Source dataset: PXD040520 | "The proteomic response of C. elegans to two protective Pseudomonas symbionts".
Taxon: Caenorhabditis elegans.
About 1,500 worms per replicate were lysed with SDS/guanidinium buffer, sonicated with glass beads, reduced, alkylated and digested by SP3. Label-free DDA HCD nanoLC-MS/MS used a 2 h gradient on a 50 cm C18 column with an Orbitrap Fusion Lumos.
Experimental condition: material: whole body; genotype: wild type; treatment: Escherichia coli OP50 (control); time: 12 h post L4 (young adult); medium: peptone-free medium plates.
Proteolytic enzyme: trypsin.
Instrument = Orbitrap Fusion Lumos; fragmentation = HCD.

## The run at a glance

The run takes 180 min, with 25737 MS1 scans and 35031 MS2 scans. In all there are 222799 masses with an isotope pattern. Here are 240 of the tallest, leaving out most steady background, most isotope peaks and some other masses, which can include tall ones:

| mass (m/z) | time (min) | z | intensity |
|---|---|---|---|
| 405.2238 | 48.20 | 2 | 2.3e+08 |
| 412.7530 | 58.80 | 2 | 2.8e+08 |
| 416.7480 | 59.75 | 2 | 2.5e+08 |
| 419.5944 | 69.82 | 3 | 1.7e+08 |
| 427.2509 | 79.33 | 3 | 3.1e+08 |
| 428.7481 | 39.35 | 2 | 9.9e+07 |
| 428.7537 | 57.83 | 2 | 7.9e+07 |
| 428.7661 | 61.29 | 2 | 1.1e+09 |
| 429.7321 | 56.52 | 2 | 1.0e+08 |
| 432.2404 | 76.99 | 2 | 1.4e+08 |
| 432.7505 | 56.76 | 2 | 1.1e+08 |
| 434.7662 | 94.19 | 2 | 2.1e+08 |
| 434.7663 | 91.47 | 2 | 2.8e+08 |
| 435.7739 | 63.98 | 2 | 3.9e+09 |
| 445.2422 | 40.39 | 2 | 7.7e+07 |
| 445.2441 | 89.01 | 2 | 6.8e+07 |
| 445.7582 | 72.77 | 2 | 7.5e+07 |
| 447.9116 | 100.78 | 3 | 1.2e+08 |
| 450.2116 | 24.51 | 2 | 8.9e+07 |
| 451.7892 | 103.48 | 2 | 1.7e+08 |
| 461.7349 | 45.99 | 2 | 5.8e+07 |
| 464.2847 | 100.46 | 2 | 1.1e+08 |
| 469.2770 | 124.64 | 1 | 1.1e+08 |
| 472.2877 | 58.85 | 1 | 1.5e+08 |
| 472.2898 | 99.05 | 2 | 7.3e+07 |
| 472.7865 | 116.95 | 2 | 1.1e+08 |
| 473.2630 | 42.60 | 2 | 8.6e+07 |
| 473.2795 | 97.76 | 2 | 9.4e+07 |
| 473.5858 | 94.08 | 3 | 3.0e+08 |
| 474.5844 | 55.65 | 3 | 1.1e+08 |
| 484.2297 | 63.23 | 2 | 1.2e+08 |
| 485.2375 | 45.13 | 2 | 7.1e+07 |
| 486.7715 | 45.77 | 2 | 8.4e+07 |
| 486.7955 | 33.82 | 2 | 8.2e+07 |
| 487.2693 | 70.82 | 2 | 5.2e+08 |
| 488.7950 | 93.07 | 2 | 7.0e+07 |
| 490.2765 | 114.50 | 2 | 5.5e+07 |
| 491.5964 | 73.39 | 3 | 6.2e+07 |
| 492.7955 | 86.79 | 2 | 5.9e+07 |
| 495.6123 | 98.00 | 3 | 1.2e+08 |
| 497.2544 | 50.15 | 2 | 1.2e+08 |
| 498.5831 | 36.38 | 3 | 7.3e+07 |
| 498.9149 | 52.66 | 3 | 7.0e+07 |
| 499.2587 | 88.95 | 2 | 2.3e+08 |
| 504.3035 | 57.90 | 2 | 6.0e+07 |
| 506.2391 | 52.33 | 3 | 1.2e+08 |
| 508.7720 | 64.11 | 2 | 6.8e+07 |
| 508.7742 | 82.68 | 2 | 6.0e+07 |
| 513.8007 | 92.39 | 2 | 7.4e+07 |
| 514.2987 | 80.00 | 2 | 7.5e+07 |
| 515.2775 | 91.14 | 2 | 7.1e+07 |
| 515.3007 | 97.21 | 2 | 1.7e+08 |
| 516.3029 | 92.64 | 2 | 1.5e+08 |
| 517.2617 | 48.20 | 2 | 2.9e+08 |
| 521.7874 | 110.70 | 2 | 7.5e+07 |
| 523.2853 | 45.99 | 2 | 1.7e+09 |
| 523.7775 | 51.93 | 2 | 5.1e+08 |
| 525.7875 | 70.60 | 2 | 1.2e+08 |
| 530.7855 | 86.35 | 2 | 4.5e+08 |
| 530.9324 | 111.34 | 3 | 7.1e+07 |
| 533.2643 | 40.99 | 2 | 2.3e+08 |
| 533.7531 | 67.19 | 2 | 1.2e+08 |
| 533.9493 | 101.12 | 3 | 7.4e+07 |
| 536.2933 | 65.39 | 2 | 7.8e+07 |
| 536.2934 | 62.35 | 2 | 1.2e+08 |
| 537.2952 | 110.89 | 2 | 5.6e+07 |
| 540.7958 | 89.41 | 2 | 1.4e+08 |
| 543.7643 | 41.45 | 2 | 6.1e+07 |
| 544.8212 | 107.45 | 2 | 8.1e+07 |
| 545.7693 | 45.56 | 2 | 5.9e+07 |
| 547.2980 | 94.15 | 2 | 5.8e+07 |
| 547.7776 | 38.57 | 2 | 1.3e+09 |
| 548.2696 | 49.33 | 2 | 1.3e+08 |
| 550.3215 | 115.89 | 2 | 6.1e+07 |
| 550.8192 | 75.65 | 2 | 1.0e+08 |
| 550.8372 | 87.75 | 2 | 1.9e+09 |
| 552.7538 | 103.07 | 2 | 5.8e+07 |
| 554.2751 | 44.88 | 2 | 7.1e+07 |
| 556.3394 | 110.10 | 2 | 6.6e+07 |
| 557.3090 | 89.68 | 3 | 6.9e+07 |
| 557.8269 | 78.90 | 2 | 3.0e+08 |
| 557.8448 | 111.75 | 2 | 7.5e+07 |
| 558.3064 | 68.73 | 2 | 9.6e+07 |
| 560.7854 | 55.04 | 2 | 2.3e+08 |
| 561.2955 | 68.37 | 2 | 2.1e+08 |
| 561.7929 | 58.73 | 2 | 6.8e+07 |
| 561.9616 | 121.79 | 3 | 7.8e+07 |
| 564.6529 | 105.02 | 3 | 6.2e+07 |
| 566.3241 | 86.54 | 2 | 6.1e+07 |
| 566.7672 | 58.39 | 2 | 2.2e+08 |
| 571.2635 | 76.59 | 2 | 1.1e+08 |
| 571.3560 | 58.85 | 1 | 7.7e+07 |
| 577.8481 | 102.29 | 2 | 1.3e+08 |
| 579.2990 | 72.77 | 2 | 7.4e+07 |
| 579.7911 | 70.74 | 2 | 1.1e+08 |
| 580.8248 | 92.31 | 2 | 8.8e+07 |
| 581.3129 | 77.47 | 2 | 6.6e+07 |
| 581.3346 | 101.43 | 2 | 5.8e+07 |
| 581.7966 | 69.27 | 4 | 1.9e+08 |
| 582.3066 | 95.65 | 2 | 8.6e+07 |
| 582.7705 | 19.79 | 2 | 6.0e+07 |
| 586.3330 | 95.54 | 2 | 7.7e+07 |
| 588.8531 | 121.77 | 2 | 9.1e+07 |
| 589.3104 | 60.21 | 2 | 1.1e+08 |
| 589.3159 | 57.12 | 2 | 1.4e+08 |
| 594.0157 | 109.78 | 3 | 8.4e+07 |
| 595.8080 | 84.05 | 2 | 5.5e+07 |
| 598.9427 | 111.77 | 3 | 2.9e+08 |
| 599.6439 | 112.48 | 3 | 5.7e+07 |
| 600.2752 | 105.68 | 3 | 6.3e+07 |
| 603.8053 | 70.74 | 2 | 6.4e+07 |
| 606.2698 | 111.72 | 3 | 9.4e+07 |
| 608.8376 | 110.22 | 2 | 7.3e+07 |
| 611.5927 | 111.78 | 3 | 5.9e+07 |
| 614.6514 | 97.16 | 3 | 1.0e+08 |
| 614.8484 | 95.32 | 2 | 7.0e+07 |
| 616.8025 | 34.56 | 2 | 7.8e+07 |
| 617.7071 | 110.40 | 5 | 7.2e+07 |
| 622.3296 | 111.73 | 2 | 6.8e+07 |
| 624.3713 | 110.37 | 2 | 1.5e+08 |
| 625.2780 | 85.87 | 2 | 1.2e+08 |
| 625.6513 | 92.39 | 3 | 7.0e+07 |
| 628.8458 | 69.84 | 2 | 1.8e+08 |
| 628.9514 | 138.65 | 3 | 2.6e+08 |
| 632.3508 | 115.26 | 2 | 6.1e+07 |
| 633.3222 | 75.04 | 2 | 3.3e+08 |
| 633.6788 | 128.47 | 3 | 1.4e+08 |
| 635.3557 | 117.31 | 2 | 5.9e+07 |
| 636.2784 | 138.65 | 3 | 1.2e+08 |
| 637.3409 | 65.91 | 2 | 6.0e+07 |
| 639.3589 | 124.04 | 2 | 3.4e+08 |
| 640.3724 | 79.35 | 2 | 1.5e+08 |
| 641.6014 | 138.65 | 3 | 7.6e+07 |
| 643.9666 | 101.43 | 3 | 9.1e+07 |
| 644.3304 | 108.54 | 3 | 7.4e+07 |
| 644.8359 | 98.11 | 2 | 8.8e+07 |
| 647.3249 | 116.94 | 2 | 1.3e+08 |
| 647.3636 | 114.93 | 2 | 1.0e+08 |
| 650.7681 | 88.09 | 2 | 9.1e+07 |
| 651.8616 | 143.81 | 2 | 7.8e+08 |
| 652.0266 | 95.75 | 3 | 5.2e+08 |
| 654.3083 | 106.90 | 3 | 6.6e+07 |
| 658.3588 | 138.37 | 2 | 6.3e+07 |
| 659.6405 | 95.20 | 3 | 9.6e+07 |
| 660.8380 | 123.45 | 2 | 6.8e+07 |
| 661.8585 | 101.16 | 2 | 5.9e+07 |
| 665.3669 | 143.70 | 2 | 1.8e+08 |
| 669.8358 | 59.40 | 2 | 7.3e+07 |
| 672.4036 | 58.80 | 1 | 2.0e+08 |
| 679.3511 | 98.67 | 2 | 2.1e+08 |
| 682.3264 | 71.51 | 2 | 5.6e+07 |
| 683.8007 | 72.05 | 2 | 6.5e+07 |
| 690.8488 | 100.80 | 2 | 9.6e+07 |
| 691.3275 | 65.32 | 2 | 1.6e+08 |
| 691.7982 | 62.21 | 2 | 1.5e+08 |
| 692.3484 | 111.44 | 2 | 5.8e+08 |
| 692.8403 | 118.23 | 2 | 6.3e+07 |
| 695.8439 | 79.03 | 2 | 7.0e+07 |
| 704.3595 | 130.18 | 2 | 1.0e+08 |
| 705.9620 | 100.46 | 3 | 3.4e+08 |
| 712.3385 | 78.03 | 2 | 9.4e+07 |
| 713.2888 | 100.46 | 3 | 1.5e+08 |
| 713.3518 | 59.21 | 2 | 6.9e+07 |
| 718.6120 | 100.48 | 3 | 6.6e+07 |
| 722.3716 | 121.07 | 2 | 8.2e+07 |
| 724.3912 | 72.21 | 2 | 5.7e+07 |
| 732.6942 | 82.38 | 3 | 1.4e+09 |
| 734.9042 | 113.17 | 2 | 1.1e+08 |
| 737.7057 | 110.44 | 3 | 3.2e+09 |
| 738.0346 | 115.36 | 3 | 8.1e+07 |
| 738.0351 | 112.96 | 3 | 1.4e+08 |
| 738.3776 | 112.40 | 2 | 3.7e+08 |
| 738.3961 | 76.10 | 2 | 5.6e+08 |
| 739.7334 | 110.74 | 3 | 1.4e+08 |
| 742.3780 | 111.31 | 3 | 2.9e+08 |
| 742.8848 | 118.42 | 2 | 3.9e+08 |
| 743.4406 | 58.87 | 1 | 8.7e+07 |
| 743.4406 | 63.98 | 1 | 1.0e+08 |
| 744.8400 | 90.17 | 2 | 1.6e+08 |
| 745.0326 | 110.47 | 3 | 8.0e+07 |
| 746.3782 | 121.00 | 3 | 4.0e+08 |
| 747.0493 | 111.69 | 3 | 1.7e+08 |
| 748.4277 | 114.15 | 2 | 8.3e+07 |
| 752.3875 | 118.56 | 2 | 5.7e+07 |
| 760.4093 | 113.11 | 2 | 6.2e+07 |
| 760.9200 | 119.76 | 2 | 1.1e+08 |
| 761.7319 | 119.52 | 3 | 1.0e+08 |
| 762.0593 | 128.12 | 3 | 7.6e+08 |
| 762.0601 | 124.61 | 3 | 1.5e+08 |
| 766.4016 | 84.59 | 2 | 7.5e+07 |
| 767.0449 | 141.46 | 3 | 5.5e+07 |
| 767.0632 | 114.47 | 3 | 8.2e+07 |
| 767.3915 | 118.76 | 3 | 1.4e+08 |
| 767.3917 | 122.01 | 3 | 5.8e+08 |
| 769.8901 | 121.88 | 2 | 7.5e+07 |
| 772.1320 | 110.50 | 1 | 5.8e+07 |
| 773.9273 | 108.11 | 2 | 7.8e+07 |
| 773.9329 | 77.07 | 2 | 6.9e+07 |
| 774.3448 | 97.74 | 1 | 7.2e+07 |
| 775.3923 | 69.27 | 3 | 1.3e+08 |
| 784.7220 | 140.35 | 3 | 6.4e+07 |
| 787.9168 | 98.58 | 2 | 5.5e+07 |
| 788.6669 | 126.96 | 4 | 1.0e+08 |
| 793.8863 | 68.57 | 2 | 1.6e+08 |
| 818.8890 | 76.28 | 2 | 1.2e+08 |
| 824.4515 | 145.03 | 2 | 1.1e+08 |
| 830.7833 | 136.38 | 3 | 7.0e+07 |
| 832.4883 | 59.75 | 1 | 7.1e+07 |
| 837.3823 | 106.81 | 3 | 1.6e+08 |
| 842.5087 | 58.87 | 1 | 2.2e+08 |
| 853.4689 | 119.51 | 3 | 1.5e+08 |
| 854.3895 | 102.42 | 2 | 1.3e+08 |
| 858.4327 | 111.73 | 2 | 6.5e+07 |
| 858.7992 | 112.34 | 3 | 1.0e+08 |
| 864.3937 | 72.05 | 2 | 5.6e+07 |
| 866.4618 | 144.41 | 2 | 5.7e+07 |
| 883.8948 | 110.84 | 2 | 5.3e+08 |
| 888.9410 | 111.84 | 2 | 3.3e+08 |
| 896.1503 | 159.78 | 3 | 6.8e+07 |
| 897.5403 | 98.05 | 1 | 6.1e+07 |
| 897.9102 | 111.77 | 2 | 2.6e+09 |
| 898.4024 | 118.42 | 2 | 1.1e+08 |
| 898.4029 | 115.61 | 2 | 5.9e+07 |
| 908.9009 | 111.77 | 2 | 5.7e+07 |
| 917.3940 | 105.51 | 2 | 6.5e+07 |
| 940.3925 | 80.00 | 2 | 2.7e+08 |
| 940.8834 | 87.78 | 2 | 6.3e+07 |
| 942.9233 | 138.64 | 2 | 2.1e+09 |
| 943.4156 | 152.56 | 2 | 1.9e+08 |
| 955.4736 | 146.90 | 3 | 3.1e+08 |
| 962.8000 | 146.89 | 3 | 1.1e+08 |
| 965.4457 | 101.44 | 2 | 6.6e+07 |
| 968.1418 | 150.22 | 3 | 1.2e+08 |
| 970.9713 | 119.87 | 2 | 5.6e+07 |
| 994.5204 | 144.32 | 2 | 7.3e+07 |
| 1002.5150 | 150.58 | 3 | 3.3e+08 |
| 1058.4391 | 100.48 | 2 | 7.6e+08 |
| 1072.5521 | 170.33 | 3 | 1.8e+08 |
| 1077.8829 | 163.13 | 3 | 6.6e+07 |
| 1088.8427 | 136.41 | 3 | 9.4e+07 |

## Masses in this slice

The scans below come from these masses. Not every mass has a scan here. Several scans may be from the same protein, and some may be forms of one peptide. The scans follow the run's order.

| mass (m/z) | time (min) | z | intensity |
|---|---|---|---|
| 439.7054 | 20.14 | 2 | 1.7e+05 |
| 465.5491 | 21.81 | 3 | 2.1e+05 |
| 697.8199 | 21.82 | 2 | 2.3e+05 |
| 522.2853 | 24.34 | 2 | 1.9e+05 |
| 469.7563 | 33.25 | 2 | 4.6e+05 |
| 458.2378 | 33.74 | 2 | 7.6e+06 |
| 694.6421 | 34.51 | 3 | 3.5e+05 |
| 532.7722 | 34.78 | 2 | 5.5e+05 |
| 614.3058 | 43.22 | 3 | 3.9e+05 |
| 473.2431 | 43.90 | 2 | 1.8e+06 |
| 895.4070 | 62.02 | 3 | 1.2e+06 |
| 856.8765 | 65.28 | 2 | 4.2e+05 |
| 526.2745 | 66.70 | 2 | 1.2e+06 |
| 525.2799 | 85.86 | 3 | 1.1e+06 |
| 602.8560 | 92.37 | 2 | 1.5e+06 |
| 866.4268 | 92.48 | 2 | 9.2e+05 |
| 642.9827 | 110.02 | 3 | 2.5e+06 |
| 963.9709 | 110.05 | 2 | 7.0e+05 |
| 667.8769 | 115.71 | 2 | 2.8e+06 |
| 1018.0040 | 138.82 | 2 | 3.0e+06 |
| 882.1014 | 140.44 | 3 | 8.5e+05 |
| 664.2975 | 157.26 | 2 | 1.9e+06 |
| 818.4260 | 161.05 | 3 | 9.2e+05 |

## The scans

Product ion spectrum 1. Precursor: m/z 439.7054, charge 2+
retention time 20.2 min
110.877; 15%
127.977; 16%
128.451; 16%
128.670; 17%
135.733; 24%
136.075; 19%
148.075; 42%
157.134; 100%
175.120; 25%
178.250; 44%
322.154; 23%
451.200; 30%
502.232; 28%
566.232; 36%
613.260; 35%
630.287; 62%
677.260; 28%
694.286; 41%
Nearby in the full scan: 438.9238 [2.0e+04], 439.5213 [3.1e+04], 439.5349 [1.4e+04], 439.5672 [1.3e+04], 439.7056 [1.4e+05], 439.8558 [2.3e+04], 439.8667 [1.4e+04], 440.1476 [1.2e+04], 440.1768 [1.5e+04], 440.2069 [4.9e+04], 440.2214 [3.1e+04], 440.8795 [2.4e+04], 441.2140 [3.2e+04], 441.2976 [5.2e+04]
Peptide call: ALQDEM[+15.9949]R, very likely
Source protein: Myosin-2 (myo-2, P12845)
Annotation: a2+ 157.134, y1+ 175.120, y2+ 322.154, y3+ 451.200, y4-CH4SO+ 502.232, y4+ 566.232, y5-CH4SO+ 630.287, y5-NH3+ 677.260, y5+ 694.286

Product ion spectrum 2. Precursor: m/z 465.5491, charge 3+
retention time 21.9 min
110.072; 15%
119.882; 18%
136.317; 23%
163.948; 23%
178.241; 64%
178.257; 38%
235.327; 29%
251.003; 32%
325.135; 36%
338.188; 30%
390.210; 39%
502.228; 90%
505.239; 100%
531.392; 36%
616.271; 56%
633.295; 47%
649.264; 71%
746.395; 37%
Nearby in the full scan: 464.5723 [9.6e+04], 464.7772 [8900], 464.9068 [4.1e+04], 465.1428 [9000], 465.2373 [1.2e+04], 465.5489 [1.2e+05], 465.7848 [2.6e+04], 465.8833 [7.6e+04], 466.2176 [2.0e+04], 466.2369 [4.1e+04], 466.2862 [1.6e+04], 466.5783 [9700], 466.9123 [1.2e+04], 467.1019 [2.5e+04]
Peptide call: SREEM[+15.9949]LQDQSR, near certain
Source protein: Myosin-2 (myo-2, P12845)
Annotation: b5++ 325.135, y3+ 390.210, b4+ 502.228, y4+ 505.239, y5-NH3+ 616.271, y5+ 633.295, b5+ 649.264

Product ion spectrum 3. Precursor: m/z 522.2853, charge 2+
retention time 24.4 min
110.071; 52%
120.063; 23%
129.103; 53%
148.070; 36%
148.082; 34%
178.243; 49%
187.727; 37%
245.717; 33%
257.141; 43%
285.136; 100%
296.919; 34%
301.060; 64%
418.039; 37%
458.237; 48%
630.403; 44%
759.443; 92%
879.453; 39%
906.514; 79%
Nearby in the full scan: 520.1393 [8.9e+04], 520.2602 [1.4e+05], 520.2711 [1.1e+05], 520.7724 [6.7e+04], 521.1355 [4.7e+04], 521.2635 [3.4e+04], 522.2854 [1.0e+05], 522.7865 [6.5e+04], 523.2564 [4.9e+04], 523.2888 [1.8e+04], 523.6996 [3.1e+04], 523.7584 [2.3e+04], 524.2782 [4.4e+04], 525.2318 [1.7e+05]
Peptide call: HFELGGQKK, very likely
Source protein: Large ribosomal subunit protein eL42 (rpl-36A, P48166)
Annotation: immonium H 110.071, y1-H2O+ 129.103, a2+ 257.141, b2+ 285.136, y6+ 630.403, y7+ 759.443, b8-H2O+ 879.453, y8+ 906.514

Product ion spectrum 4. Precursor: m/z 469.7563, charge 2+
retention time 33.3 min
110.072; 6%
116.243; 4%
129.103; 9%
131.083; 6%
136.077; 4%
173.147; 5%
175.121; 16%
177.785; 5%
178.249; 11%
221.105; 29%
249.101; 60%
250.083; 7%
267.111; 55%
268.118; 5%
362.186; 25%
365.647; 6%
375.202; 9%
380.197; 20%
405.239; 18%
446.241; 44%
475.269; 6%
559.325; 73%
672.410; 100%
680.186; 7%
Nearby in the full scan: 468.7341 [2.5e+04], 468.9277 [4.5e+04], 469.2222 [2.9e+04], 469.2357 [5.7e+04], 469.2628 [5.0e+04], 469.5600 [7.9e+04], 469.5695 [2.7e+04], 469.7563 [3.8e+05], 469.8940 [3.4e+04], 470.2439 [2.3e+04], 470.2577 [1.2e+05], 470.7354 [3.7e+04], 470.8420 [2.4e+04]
Peptide call: EHLLAAER, near certain
Source protein: Myosin-2 (myo-2, P12845)
Annotation: immonium H 110.072, y1+ 175.121, b2-H2O+ 249.101, b2+ 267.111, b3-H2O+ 362.186, y3+ 375.202, b3+ 380.197, y7++ 405.239, y4+ 446.241, b4-H2O+ 475.269, y5+ 559.325, y6+ 672.410

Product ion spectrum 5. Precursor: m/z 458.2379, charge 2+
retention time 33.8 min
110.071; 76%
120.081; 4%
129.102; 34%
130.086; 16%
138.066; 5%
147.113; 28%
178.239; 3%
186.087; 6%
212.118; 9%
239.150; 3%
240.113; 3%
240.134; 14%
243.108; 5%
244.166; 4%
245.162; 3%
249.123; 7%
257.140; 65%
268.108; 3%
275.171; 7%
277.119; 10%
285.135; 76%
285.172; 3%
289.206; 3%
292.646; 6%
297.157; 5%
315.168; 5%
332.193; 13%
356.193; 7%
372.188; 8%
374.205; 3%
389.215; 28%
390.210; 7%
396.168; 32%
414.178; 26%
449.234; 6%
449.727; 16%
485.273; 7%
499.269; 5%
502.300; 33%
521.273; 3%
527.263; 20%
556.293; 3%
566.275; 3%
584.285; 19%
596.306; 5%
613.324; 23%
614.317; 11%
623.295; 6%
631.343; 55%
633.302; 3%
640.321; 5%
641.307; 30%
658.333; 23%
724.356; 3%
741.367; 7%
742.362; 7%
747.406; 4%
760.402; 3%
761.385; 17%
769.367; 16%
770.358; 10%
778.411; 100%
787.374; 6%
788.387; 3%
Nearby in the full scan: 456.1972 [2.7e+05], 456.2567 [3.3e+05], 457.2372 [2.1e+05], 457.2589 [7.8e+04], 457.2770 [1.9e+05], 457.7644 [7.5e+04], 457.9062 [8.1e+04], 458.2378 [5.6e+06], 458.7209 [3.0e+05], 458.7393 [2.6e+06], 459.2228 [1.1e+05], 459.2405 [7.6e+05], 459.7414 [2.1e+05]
Against scan 3, this peptide measures about 128.09 Da lighter. The peaks in common include that scan's b2+. Moved by the same mass: scan 3's y6+ to 502.300 (y5+ here), y7+ to 631.343 (y6+ here), y8+ to 778.411 (y7+ here).
Peptide call: HFELGGQK, near certain
Source protein: Large ribosomal subunit protein eL42 (rpl-36A, P48166)
Annotation: immonium H 110.071, immonium F 120.081, y1-H2O+ 129.102, y1-NH3+ 130.086, y1+ 147.113, internal GQ 186.087, internal GGQ 243.108, internal FE-CO 249.123, a2+ 257.140, y2+ 275.171, internal FE 277.119, b2+ 285.135, b5++ 292.646, y3-NH3+ 315.168, y3+ 332.193, internal LGGQ 356.193, y4-NH3+ 372.188, y4+ 389.215, b3-H2O+ 396.168, b3+ 414.178, precursor-H2O++ 449.234, precursor-NH3++ 449.727, y5-NH3+ 485.273, a4+ 499.269, y5+ 502.300, b4+ 527.263, a5+ 556.293, b5-H2O+ 566.275, b5+ 584.285, y6-NH3+ 614.317, b6-H2O+ 623.295, y6+ 631.343, b6+ 641.307, a7+ 741.367, y7-H2O+ 760.402, y7-NH3+ 761.385, b7+ 769.367, y7+ 778.411

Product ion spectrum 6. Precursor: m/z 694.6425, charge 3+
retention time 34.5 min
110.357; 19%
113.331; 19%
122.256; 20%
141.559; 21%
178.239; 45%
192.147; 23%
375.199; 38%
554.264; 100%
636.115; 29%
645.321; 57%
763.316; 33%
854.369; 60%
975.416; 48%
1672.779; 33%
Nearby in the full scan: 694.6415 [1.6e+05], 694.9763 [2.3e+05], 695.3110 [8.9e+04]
Peptide call: [-17.0265]-QRPREEQAEPDGTDDAER, toss-up
Source protein: Myosin-2 (myo-2, P12845), if the peptide is right
Annotation: y3+ 375.199, b9++ 554.264, y7+ 763.316, b15++ 854.369, y9+ 975.416

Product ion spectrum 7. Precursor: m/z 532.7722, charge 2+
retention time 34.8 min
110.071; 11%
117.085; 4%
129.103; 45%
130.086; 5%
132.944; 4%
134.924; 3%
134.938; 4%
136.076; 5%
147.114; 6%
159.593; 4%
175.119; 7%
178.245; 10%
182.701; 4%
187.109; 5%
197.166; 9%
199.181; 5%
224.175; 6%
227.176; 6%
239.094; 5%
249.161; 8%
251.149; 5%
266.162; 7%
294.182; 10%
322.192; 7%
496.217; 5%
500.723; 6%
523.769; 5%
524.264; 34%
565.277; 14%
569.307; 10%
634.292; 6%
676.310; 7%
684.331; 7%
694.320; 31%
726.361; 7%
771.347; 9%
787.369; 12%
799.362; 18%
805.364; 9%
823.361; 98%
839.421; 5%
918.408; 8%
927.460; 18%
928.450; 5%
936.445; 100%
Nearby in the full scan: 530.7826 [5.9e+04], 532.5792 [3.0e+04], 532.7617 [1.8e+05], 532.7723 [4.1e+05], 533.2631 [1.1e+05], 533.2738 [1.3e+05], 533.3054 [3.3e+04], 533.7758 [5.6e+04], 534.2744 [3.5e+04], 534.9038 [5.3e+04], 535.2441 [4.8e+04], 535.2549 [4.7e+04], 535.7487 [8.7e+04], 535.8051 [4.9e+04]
Peptide call: KLEEENFR, near certain
Source protein: Myosin-2 (myo-2, P12845)
Annotation: y1+ 175.119, b2-H2O+ 224.175, y2+ 322.192, precursor-H2O++ 523.769, precursor-NH3++ 524.264, y4+ 565.277, y5-H2O+ 676.310, y5+ 694.320, y6-H2O+ 805.364, y6+ 823.361, y7+ 936.445

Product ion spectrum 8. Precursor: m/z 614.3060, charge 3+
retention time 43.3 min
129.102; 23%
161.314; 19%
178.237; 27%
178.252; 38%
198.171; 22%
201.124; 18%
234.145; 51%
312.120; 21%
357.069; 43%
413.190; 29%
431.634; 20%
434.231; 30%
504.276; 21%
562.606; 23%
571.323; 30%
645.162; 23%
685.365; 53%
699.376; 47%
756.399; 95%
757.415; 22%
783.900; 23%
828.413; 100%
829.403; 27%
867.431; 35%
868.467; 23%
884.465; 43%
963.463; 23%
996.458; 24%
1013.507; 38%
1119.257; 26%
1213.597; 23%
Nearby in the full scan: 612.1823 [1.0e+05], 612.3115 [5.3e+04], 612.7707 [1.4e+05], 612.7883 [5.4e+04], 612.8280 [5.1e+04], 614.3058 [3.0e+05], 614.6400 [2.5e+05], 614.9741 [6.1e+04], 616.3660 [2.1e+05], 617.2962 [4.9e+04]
Peptide call: KQLEEAEEQANSHLSK, near certain
Source protein: Myosin-2 (myo-2, P12845)
Annotation: y1-H2O+ 129.102, internal LS 201.124, y2+ 234.145, y5+ 571.323, y6+ 685.365, b6+ 699.376, y7+ 756.399, b7+ 828.413, y8-NH3+ 867.431, y8+ 884.465, y9+ 1013.507, y11+ 1213.597

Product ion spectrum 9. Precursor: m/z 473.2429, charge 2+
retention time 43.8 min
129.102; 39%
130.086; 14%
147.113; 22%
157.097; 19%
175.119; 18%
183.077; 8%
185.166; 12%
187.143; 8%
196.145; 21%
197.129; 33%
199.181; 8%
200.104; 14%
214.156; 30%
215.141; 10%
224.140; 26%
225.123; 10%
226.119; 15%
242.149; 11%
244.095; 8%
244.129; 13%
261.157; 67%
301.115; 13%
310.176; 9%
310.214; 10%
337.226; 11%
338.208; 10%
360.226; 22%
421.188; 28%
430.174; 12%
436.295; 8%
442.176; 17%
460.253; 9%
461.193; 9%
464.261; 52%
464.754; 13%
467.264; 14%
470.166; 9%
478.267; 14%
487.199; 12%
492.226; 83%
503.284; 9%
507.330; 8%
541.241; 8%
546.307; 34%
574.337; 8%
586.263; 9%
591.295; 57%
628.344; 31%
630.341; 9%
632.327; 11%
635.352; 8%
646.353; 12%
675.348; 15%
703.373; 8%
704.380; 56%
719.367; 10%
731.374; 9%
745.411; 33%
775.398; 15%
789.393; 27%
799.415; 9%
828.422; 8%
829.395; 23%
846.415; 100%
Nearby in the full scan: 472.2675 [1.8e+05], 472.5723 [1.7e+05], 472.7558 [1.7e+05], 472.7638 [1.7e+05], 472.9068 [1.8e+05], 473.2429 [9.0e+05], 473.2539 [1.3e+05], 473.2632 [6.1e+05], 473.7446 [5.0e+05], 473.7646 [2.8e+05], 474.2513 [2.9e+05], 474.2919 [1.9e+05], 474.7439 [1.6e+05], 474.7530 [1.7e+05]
Peptide call: VGNEWVNK, near certain
Source protein: Myosin-2 (myo-2, P12845)
Annotation: a2+ 129.102, y1-NH3+ 130.086, y1+ 147.113, b2+ 157.097, y2-NH3+ 244.129, y2+ 261.157, internal GNE 301.115, y3+ 360.226, internal NEW 430.174, internal GNEW 487.199, y4+ 546.307, b5+ 586.263, y5+ 675.348, y6+ 789.393, y7-NH3+ 829.395, y7+ 846.415

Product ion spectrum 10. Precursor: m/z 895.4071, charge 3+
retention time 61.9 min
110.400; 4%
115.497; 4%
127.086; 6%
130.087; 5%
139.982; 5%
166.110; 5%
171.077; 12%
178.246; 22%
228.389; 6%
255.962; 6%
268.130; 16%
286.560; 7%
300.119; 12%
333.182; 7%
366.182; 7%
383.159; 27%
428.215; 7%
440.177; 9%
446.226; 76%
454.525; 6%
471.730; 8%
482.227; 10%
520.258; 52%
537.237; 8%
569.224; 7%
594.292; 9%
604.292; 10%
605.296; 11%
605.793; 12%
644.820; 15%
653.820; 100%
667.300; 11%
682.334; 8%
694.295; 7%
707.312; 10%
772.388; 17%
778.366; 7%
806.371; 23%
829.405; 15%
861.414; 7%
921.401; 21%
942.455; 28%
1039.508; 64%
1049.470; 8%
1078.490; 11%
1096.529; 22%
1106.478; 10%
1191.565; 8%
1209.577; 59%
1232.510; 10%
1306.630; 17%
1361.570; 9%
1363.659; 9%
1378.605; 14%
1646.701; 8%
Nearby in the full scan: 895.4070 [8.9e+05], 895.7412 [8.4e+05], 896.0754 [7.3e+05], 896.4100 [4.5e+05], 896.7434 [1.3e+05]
Peptide call: GAP[+15.9949]GPDGPP[+15.9949]GVDGQSGPP[+15.9949]GPP[+15.9949]GPAGTP[+15.9949]GEK, long shot
Source protein: Cuticle collagen 1 (sqt-3, P08124), if the peptide is right
Annotation: y1-NH3+ 130.087, internal P[+15.9949]G 171.077, internal P[+15.9949]GP 268.130, internal P[+15.9949]GE 300.119, y3+ 333.182, internal P[+15.9949]GPD 383.159, y4-H2O+ 428.215, internal P[+15.9949]GPDG 440.177, y4+ 446.226, y10++ 471.730, internal PP[+15.9949]GVD 482.227, y11++ 520.258, y6+ 604.292, y13++ 605.296, y13++ 13C 605.793, y14-H2O++ 644.820, y14++ 653.820, y15++ 682.334, y8+ 772.388, y9+ 829.405, y10+ 942.455, y11+ 1039.508, b12+ 1049.470, y24-H2O++ 1078.490, y12+ 1096.529, b13+ 1106.478, y13-H2O+ 1191.565, y13+ 1209.577, y14+ 1306.630, b16-NH3+ 1361.570, y15+ 1363.659, b16+ 1378.605

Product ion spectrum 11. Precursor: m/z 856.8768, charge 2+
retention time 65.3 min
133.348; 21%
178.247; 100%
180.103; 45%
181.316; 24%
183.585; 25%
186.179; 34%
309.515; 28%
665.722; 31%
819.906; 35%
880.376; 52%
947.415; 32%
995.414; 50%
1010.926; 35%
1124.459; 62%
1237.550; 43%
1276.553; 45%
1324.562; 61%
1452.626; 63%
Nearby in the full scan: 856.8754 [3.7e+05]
Peptide call: LM[+15.9949]QSLEDSEQTMER, very likely
Source protein: Myosin-2 (myo-2, P12845)
Annotation: y7+ 880.376, y8+ 995.414, y9+ 1124.459, y10+ 1237.550, y11+ 1324.562, y12+ 1452.626

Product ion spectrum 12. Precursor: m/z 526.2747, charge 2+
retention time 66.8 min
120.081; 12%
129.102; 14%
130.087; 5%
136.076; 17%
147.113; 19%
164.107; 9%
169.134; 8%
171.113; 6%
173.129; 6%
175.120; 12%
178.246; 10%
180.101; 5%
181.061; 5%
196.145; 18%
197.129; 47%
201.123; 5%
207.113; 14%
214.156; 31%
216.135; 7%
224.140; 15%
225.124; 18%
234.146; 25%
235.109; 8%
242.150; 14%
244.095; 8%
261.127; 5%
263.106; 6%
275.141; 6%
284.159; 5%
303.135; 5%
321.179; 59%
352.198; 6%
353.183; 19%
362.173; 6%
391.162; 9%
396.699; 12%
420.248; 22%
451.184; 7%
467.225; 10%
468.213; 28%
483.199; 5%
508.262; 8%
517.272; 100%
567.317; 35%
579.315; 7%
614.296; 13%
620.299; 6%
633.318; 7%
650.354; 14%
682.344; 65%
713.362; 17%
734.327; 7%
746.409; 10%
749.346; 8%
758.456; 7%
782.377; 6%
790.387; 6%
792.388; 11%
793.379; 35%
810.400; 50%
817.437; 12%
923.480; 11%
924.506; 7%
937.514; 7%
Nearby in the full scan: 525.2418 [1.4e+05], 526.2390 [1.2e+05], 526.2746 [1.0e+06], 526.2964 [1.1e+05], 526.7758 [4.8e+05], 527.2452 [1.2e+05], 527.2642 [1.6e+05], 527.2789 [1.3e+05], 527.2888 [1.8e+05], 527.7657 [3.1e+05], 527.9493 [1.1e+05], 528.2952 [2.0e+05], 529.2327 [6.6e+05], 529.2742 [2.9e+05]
Peptide call: QLQDFVSSK, near certain
Source protein: Myosin-2 (myo-2, P12845)
Annotation: immonium F 120.081, y1-H2O+ 129.102, y1-NH3+ 130.087, y1+ 147.113, a2+ 214.156, y2-H2O+ 216.135, b2-H2O+ 224.140, b2-NH3+ 225.124, y2+ 234.146, internal DF-CO 235.109, b2+ 242.150, internal QD 244.095, internal DF 263.106, y5++ 284.159, y3+ 321.179, b3-H2O+ 352.198, b3-NH3+ 353.183, internal DFV 362.173, internal QDF 391.162, y7-H2O++ 396.699, y4+ 420.248, b4-H2O+ 467.225, b4-NH3+ 468.213, precursor-H2O++ 517.272, y5+ 567.317, b5-H2O+ 614.296, y6+ 682.344, b6-H2O+ 713.362, y7-H2O+ 792.388, y7-NH3+ 793.379, y7+ 810.400, y8+ 923.480

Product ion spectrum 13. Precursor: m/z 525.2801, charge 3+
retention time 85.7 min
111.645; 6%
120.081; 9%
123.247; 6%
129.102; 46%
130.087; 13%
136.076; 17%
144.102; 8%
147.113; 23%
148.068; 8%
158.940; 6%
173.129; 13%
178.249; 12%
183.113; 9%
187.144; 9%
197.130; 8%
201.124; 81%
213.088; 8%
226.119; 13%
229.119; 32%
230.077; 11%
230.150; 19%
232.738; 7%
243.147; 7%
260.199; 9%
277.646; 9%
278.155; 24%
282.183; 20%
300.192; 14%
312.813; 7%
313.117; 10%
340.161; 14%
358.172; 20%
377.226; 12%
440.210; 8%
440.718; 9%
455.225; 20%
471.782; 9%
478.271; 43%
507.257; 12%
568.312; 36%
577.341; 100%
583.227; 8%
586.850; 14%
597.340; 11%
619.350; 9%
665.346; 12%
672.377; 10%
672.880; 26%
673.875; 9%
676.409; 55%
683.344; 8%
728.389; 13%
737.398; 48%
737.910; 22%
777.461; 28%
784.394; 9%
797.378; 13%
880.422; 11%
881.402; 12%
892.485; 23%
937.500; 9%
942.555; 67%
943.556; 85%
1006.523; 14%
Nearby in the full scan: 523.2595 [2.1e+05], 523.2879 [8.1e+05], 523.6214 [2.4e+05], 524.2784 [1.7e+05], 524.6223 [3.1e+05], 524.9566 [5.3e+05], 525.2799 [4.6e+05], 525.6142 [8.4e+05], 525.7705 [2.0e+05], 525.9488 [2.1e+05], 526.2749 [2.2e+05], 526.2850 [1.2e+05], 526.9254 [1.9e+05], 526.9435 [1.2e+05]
Peptide call: NKDPLNDTVVTVMK, near certain
Source protein: Myosin-2 (myo-2, P12845)
Annotation: y1-H2O+ 129.102, y1-NH3+ 130.087, y1+ 147.113, b2-NH3+ 226.119, b2+ 243.147, y2+ 278.155, internal TVV-H2O 282.183, internal TVV 300.192, b3-H2O+ 340.161, b3+ 358.172, y3+ 377.226, b8-H2O++ 440.718, b4+ 455.225, y4+ 478.271, b5+ 568.312, y5+ 577.341, y6+ 676.409, y7+ 777.461, b7+ 797.378, b8-H2O+ 880.422, b8-NH3+ 881.402, y8+ 892.485, y9+ 1006.523

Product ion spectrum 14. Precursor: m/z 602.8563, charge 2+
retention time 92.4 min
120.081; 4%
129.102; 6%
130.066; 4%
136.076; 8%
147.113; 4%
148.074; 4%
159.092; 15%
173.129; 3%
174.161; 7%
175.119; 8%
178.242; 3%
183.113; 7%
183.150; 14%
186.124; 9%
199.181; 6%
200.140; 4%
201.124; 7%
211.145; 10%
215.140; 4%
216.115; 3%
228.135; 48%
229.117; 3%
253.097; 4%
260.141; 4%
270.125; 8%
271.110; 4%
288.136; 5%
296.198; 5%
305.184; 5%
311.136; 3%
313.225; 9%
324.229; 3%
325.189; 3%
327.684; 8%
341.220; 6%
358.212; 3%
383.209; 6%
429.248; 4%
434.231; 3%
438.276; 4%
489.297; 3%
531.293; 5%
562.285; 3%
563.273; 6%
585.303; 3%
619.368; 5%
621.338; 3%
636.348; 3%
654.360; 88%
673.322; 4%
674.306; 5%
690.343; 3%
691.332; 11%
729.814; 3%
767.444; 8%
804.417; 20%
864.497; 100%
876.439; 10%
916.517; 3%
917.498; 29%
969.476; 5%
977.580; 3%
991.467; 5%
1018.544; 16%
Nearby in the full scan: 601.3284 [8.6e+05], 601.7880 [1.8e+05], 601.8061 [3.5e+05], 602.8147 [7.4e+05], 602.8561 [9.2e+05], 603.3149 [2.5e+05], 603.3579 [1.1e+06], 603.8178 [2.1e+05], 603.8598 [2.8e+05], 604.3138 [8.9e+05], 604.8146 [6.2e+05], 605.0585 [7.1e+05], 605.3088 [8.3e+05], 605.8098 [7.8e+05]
Peptide call: AGVLPIPGAAGGPK, near certain
Source protein: Major sperm protein (CELE_F21H7.5, O45386)
Annotation: y1-H2O+ 129.102, y1+ 147.113, internal LP-CO 183.150, a3+ 200.140, internal LP 211.145, b3+ 228.135, a4+ 313.225, internal LPI 324.229, y8++ 327.684, b4+ 341.220, y4+ 358.212, y5+ 429.248, b5+ 438.276, y11++ 489.297, y8+ 654.360, y9+ 767.444, y10+ 864.497, y11+ 977.580

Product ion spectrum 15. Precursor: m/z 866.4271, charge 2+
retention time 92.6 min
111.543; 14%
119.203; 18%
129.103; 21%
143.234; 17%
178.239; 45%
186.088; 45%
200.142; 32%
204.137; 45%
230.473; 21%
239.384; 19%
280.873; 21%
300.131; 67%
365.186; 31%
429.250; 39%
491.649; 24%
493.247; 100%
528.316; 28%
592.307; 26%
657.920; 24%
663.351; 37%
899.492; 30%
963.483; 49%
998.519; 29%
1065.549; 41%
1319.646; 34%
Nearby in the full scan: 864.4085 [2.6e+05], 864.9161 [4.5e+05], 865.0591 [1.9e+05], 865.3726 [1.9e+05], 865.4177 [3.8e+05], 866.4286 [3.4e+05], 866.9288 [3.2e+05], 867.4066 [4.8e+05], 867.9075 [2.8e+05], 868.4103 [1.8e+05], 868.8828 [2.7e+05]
Peptide call: GQNIEQVNWAVGAM[+15.9949]AK, near certain
Source protein: Myosin-2 (myo-2, P12845)
Annotation: y1-H2O+ 129.103, b2+ 186.088, y2-H2O+ 200.142, b3+ 300.131, y3+ 365.186, y5-CH4SO+ 429.250, y5+ 493.247, y6-CH4SO+ 528.316, y7+ 663.351, y9+ 963.483, y12+ 1319.646

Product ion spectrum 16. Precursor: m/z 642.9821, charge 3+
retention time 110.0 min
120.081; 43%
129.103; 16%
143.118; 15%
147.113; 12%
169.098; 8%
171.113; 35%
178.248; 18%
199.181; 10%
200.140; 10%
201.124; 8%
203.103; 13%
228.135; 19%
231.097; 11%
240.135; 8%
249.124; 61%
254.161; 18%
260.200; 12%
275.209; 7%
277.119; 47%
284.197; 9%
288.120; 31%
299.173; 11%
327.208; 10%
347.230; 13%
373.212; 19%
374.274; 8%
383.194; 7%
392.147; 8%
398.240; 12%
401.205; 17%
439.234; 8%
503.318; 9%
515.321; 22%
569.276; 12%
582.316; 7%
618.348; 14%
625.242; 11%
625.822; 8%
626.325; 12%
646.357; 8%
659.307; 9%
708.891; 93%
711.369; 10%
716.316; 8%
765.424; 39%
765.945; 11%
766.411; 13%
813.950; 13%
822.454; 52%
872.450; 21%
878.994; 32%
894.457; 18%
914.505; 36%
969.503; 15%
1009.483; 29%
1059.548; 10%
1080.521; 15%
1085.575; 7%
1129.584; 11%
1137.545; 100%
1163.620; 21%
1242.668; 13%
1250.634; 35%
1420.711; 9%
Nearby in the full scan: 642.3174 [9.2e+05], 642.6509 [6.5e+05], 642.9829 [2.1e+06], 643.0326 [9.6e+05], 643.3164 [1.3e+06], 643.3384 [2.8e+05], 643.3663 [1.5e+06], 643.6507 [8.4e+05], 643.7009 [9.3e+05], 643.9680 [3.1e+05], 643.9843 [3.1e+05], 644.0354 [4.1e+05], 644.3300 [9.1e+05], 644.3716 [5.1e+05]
Peptide call: FETEGLIGADEFDEVKK, near certain
Source protein: Myosin-2 (myo-2, P12845)
Annotation: immonium F 120.081, y1-H2O+ 129.103, y1+ 147.113, a2+ 249.124, y2+ 275.209, b2+ 277.119, internal TEG 288.120, y3+ 374.274, internal DEF 392.147, internal TEGL 401.205, y4+ 503.318, y10++ 569.276, y5+ 618.348, y11++ 625.822, y11++ 13C 626.325, b6-H2O+ 659.307, y6+ 765.424, y7+ 894.457, y8+ 1009.483, y9+ 1080.521, y10+ 1137.545, y11+ 1250.634, y13+ 1420.711
Probably co-isolated: VALNLPRPPPPEMPASLK, 3+, precursor 643.03. Ions: b2+ 171.113, b3+ 284.197, y3+ 347.230, b4+ 398.240, y5+ 515.321, y6+ 646.357, y11+ 1163.620

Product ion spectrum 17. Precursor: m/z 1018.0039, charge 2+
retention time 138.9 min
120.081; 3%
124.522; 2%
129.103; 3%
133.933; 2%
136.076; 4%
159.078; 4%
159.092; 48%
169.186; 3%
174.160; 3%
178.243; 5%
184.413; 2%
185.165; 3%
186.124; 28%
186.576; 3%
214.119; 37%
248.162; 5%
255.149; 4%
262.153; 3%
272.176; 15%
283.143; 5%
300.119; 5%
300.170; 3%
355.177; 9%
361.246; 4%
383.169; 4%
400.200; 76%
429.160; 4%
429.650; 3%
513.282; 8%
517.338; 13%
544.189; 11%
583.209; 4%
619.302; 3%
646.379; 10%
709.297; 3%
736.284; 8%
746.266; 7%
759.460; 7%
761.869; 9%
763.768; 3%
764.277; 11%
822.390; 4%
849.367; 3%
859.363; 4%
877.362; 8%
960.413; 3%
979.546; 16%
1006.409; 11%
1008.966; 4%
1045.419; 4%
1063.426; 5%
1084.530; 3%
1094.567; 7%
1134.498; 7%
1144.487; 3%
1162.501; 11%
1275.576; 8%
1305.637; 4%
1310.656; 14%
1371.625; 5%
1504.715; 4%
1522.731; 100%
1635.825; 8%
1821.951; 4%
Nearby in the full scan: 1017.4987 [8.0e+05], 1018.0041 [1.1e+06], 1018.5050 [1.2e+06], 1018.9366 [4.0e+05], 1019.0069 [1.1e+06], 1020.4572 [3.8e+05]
Peptide call: NVWIPDSEDGYIEGVITK, near certain
Source protein: Myosin-2 (myo-2, P12845)
Annotation: y1-H2O+ 129.103, immonium Y 136.076, immonium W 159.092, a2+ 186.124, b2+ 214.119, y2+ 248.162, internal WI-CO 272.176, internal PDS 300.119, internal WI 300.170, y3+ 361.246, b3-NH3+ 383.169, b3+ 400.200, internal PDSE 429.160, b4+ 513.282, y5+ 517.338, internal PDSED 544.189, y6+ 646.379, y7+ 759.460, y14++ 761.869, y9+ 979.546, y10+ 1094.567, y12+ 1310.656, b12-H2O+ 1371.625, y14-H2O+ 1504.715, y14+ 1522.731, y15+ 1635.825

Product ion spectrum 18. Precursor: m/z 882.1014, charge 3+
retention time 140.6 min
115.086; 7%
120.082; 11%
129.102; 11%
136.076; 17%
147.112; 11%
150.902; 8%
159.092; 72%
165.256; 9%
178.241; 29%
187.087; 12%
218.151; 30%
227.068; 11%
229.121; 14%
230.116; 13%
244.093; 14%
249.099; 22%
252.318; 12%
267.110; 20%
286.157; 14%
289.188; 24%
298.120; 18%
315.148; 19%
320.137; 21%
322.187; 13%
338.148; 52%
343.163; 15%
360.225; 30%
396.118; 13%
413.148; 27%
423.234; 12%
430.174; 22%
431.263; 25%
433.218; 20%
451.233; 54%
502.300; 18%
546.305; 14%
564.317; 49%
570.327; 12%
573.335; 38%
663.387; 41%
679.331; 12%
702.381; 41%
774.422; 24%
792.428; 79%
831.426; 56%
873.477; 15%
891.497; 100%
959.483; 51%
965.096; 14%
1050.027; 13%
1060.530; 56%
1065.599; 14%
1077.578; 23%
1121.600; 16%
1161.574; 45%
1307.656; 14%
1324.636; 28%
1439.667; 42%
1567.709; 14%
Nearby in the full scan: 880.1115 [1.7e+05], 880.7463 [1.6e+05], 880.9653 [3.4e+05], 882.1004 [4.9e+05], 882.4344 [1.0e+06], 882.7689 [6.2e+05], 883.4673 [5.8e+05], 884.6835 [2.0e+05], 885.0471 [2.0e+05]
Peptide call: EHALIVEVWQDYTTQEEAAAAAAK, near certain
Source protein: Myosin-2 (myo-2, P12845)
Annotation: y1-H2O+ 129.102, immonium Y 136.076, y1+ 147.112, immonium W 159.092, y2+ 218.151, internal VE 229.121, internal TQ 230.116, internal QD 244.093, b2-H2O+ 249.099, b2+ 267.110, internal VW 286.157, y3+ 289.188, internal WQ 315.148, b3-H2O+ 320.137, internal HAL 322.187, b3+ 338.148, internal EAAA 343.163, y4+ 360.225, a4+ 423.234, internal WQD 430.174, y5+ 431.263, b4-H2O+ 433.218, b4+ 451.233, y6+ 502.300, b5-H2O+ 546.305, b5+ 564.317, y7+ 573.335, b6+ 663.387, y8+ 702.381, b7-H2O+ 774.422, b7+ 792.428, y9+ 831.426, b8-H2O+ 873.477, b8+ 891.497, y10+ 959.483, y11+ 1060.530, b9+ 1077.578, y12+ 1161.574, y13+ 1324.636, y14+ 1439.667

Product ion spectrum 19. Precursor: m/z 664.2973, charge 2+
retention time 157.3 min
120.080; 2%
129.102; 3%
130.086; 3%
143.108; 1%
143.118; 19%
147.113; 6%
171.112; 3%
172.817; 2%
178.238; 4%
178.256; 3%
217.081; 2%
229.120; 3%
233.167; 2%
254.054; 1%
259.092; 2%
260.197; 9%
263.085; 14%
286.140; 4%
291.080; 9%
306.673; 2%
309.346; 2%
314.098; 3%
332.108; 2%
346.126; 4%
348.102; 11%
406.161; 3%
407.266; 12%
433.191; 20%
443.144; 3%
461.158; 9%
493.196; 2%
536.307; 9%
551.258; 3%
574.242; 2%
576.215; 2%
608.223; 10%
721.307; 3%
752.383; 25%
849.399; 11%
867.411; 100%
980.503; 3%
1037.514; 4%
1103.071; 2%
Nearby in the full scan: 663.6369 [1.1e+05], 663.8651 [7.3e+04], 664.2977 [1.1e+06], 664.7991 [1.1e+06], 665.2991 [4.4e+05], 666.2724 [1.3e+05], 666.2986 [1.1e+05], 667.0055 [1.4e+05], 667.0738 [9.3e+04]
Peptide call: C[+39.9949]FGIDSEEFLK, likely
Source protein: Myosin-2 (myo-2, P12845), if the peptide is right
Annotation: immonium F 120.080, y1-H2O+ 129.102, y1-NH3+ 130.086, internal GI-CO 143.118, y1+ 147.113, internal GI 171.112, internal SE 217.081, internal ID 229.120, internal EE 259.092, y2+ 260.197, a2+ 263.085, internal GID 286.140, b2+ 291.080, internal DSE-H2O 314.098, internal DSE 332.108, internal SEE 346.126, b3+ 348.102, internal EEF 406.161, y3+ 407.266, internal SEEF 493.196, y4+ 536.307, b5+ 576.215, y6+ 752.383, y7-H2O+ 849.399, y7+ 867.411, y8+ 980.503, y9+ 1037.514

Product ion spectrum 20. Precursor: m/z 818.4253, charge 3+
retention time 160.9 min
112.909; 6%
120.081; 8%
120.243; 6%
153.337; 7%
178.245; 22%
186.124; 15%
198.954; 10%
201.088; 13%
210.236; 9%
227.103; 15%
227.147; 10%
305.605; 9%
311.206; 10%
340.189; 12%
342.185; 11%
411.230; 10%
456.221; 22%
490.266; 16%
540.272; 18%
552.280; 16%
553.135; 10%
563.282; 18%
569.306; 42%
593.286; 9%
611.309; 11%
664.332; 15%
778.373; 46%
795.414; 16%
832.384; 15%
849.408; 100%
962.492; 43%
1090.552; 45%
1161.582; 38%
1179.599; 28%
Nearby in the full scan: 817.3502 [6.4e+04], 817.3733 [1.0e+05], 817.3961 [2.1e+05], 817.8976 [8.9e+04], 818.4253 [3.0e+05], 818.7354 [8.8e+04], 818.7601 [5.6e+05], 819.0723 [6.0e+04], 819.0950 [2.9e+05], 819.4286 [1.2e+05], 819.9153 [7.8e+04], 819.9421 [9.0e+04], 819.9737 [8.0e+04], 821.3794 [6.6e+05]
Peptide call: NVQNLPEIAEAIAQIANTTSAER, near certain
Source protein: Ubiquitin carboxyl-terminal hydrolase (usp-5, A0A8D9I6U5)
Annotation: a2+ 186.124, internal AE 201.088, internal PE 227.103, internal LPE 340.189, b4+ 456.221, b5-NH3+ 552.280, y5+ 563.282, b5+ 569.306, internal PEIAEA 611.309, y6+ 664.332, y7+ 778.373, b7+ 795.414, y8-NH3+ 832.384, y8+ 849.408, y9+ 962.492, y10+ 1090.552, y11+ 1161.582, b11+ 1179.599

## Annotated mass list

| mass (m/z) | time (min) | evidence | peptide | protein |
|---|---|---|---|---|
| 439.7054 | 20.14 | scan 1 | ALQDEM[+15.9949]R | myo-2 |
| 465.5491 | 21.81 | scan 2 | SREEM[+15.9949]LQDQSR | myo-2 |
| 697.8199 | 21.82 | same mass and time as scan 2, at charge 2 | SREEM[+15.9949]LQDQSR | myo-2 |
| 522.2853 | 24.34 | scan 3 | HFELGGQKK | rpl-36A |
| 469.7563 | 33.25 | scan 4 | EHLLAAER | myo-2 |
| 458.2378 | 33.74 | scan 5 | HFELGGQK | rpl-36A |
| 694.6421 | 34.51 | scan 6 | [-17.0265]-QRPREEQAEPDGTDDAER (uncertain) | myo-2, if the peptide is right |
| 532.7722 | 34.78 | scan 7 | KLEEENFR | myo-2 |
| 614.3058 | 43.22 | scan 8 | KQLEEAEEQANSHLSK | myo-2 |
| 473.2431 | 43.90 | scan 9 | VGNEWVNK | myo-2 |
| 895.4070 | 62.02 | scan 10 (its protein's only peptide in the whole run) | GAP[+15.9949]GPDGPP[+15.9949]GVDGQSGPP[+15.9949]GPP[+15.9949]GPAGTP[+15.9949]GEK (only a guess) | sqt-3, if the peptide is right (rests on one peptide) |
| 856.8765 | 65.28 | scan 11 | LM[+15.9949]QSLEDSEQTMER | myo-2 |
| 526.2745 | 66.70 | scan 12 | QLQDFVSSK | myo-2 |
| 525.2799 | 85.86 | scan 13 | NKDPLNDTVVTVMK | myo-2 |
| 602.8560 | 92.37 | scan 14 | AGVLPIPGAAGGPK | Major sperm protein (O45386) |
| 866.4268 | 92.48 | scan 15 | GQNIEQVNWAVGAM[+15.9949]AK | myo-2 |
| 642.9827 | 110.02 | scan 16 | FETEGLIGADEFDEVKK | myo-2 |
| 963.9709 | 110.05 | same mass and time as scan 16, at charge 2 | FETEGLIGADEFDEVKK | myo-2 |
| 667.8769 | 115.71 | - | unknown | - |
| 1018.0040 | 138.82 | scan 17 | NVWIPDSEDGYIEGVITK | myo-2 |
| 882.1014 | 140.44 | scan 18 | EHALIVEVWQDYTTQEEAAAAAAK | myo-2 |
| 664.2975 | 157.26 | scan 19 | C[+39.9949]FGIDSEEFLK (uncertain) | myo-2, if the peptide is right |
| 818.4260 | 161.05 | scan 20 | NVQNLPEIAEAIAQIANTTSAER | usp-5 |

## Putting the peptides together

- Scans 1, 2, 4, 7, 8, 9, 11, 12, 13, 15, 16, 17 and 18: 13 peptides of Myosin-2 (myo-2, P12845). These scans cover residues 15-25, 32-49, 410-433, 603-616, 620-643, 766-773, 993-999, 1043-1056, 1285-1293, 1391-1407, 1685-1692 and 1896-1911 of its 1947 residues. Scans 6 and 19 may belong here too.
- Scans 3 and 5: 2 peptides of Large ribosomal subunit protein eL42 (rpl-36A, P48166). These scans cover residues 89-97 of its 105 residues.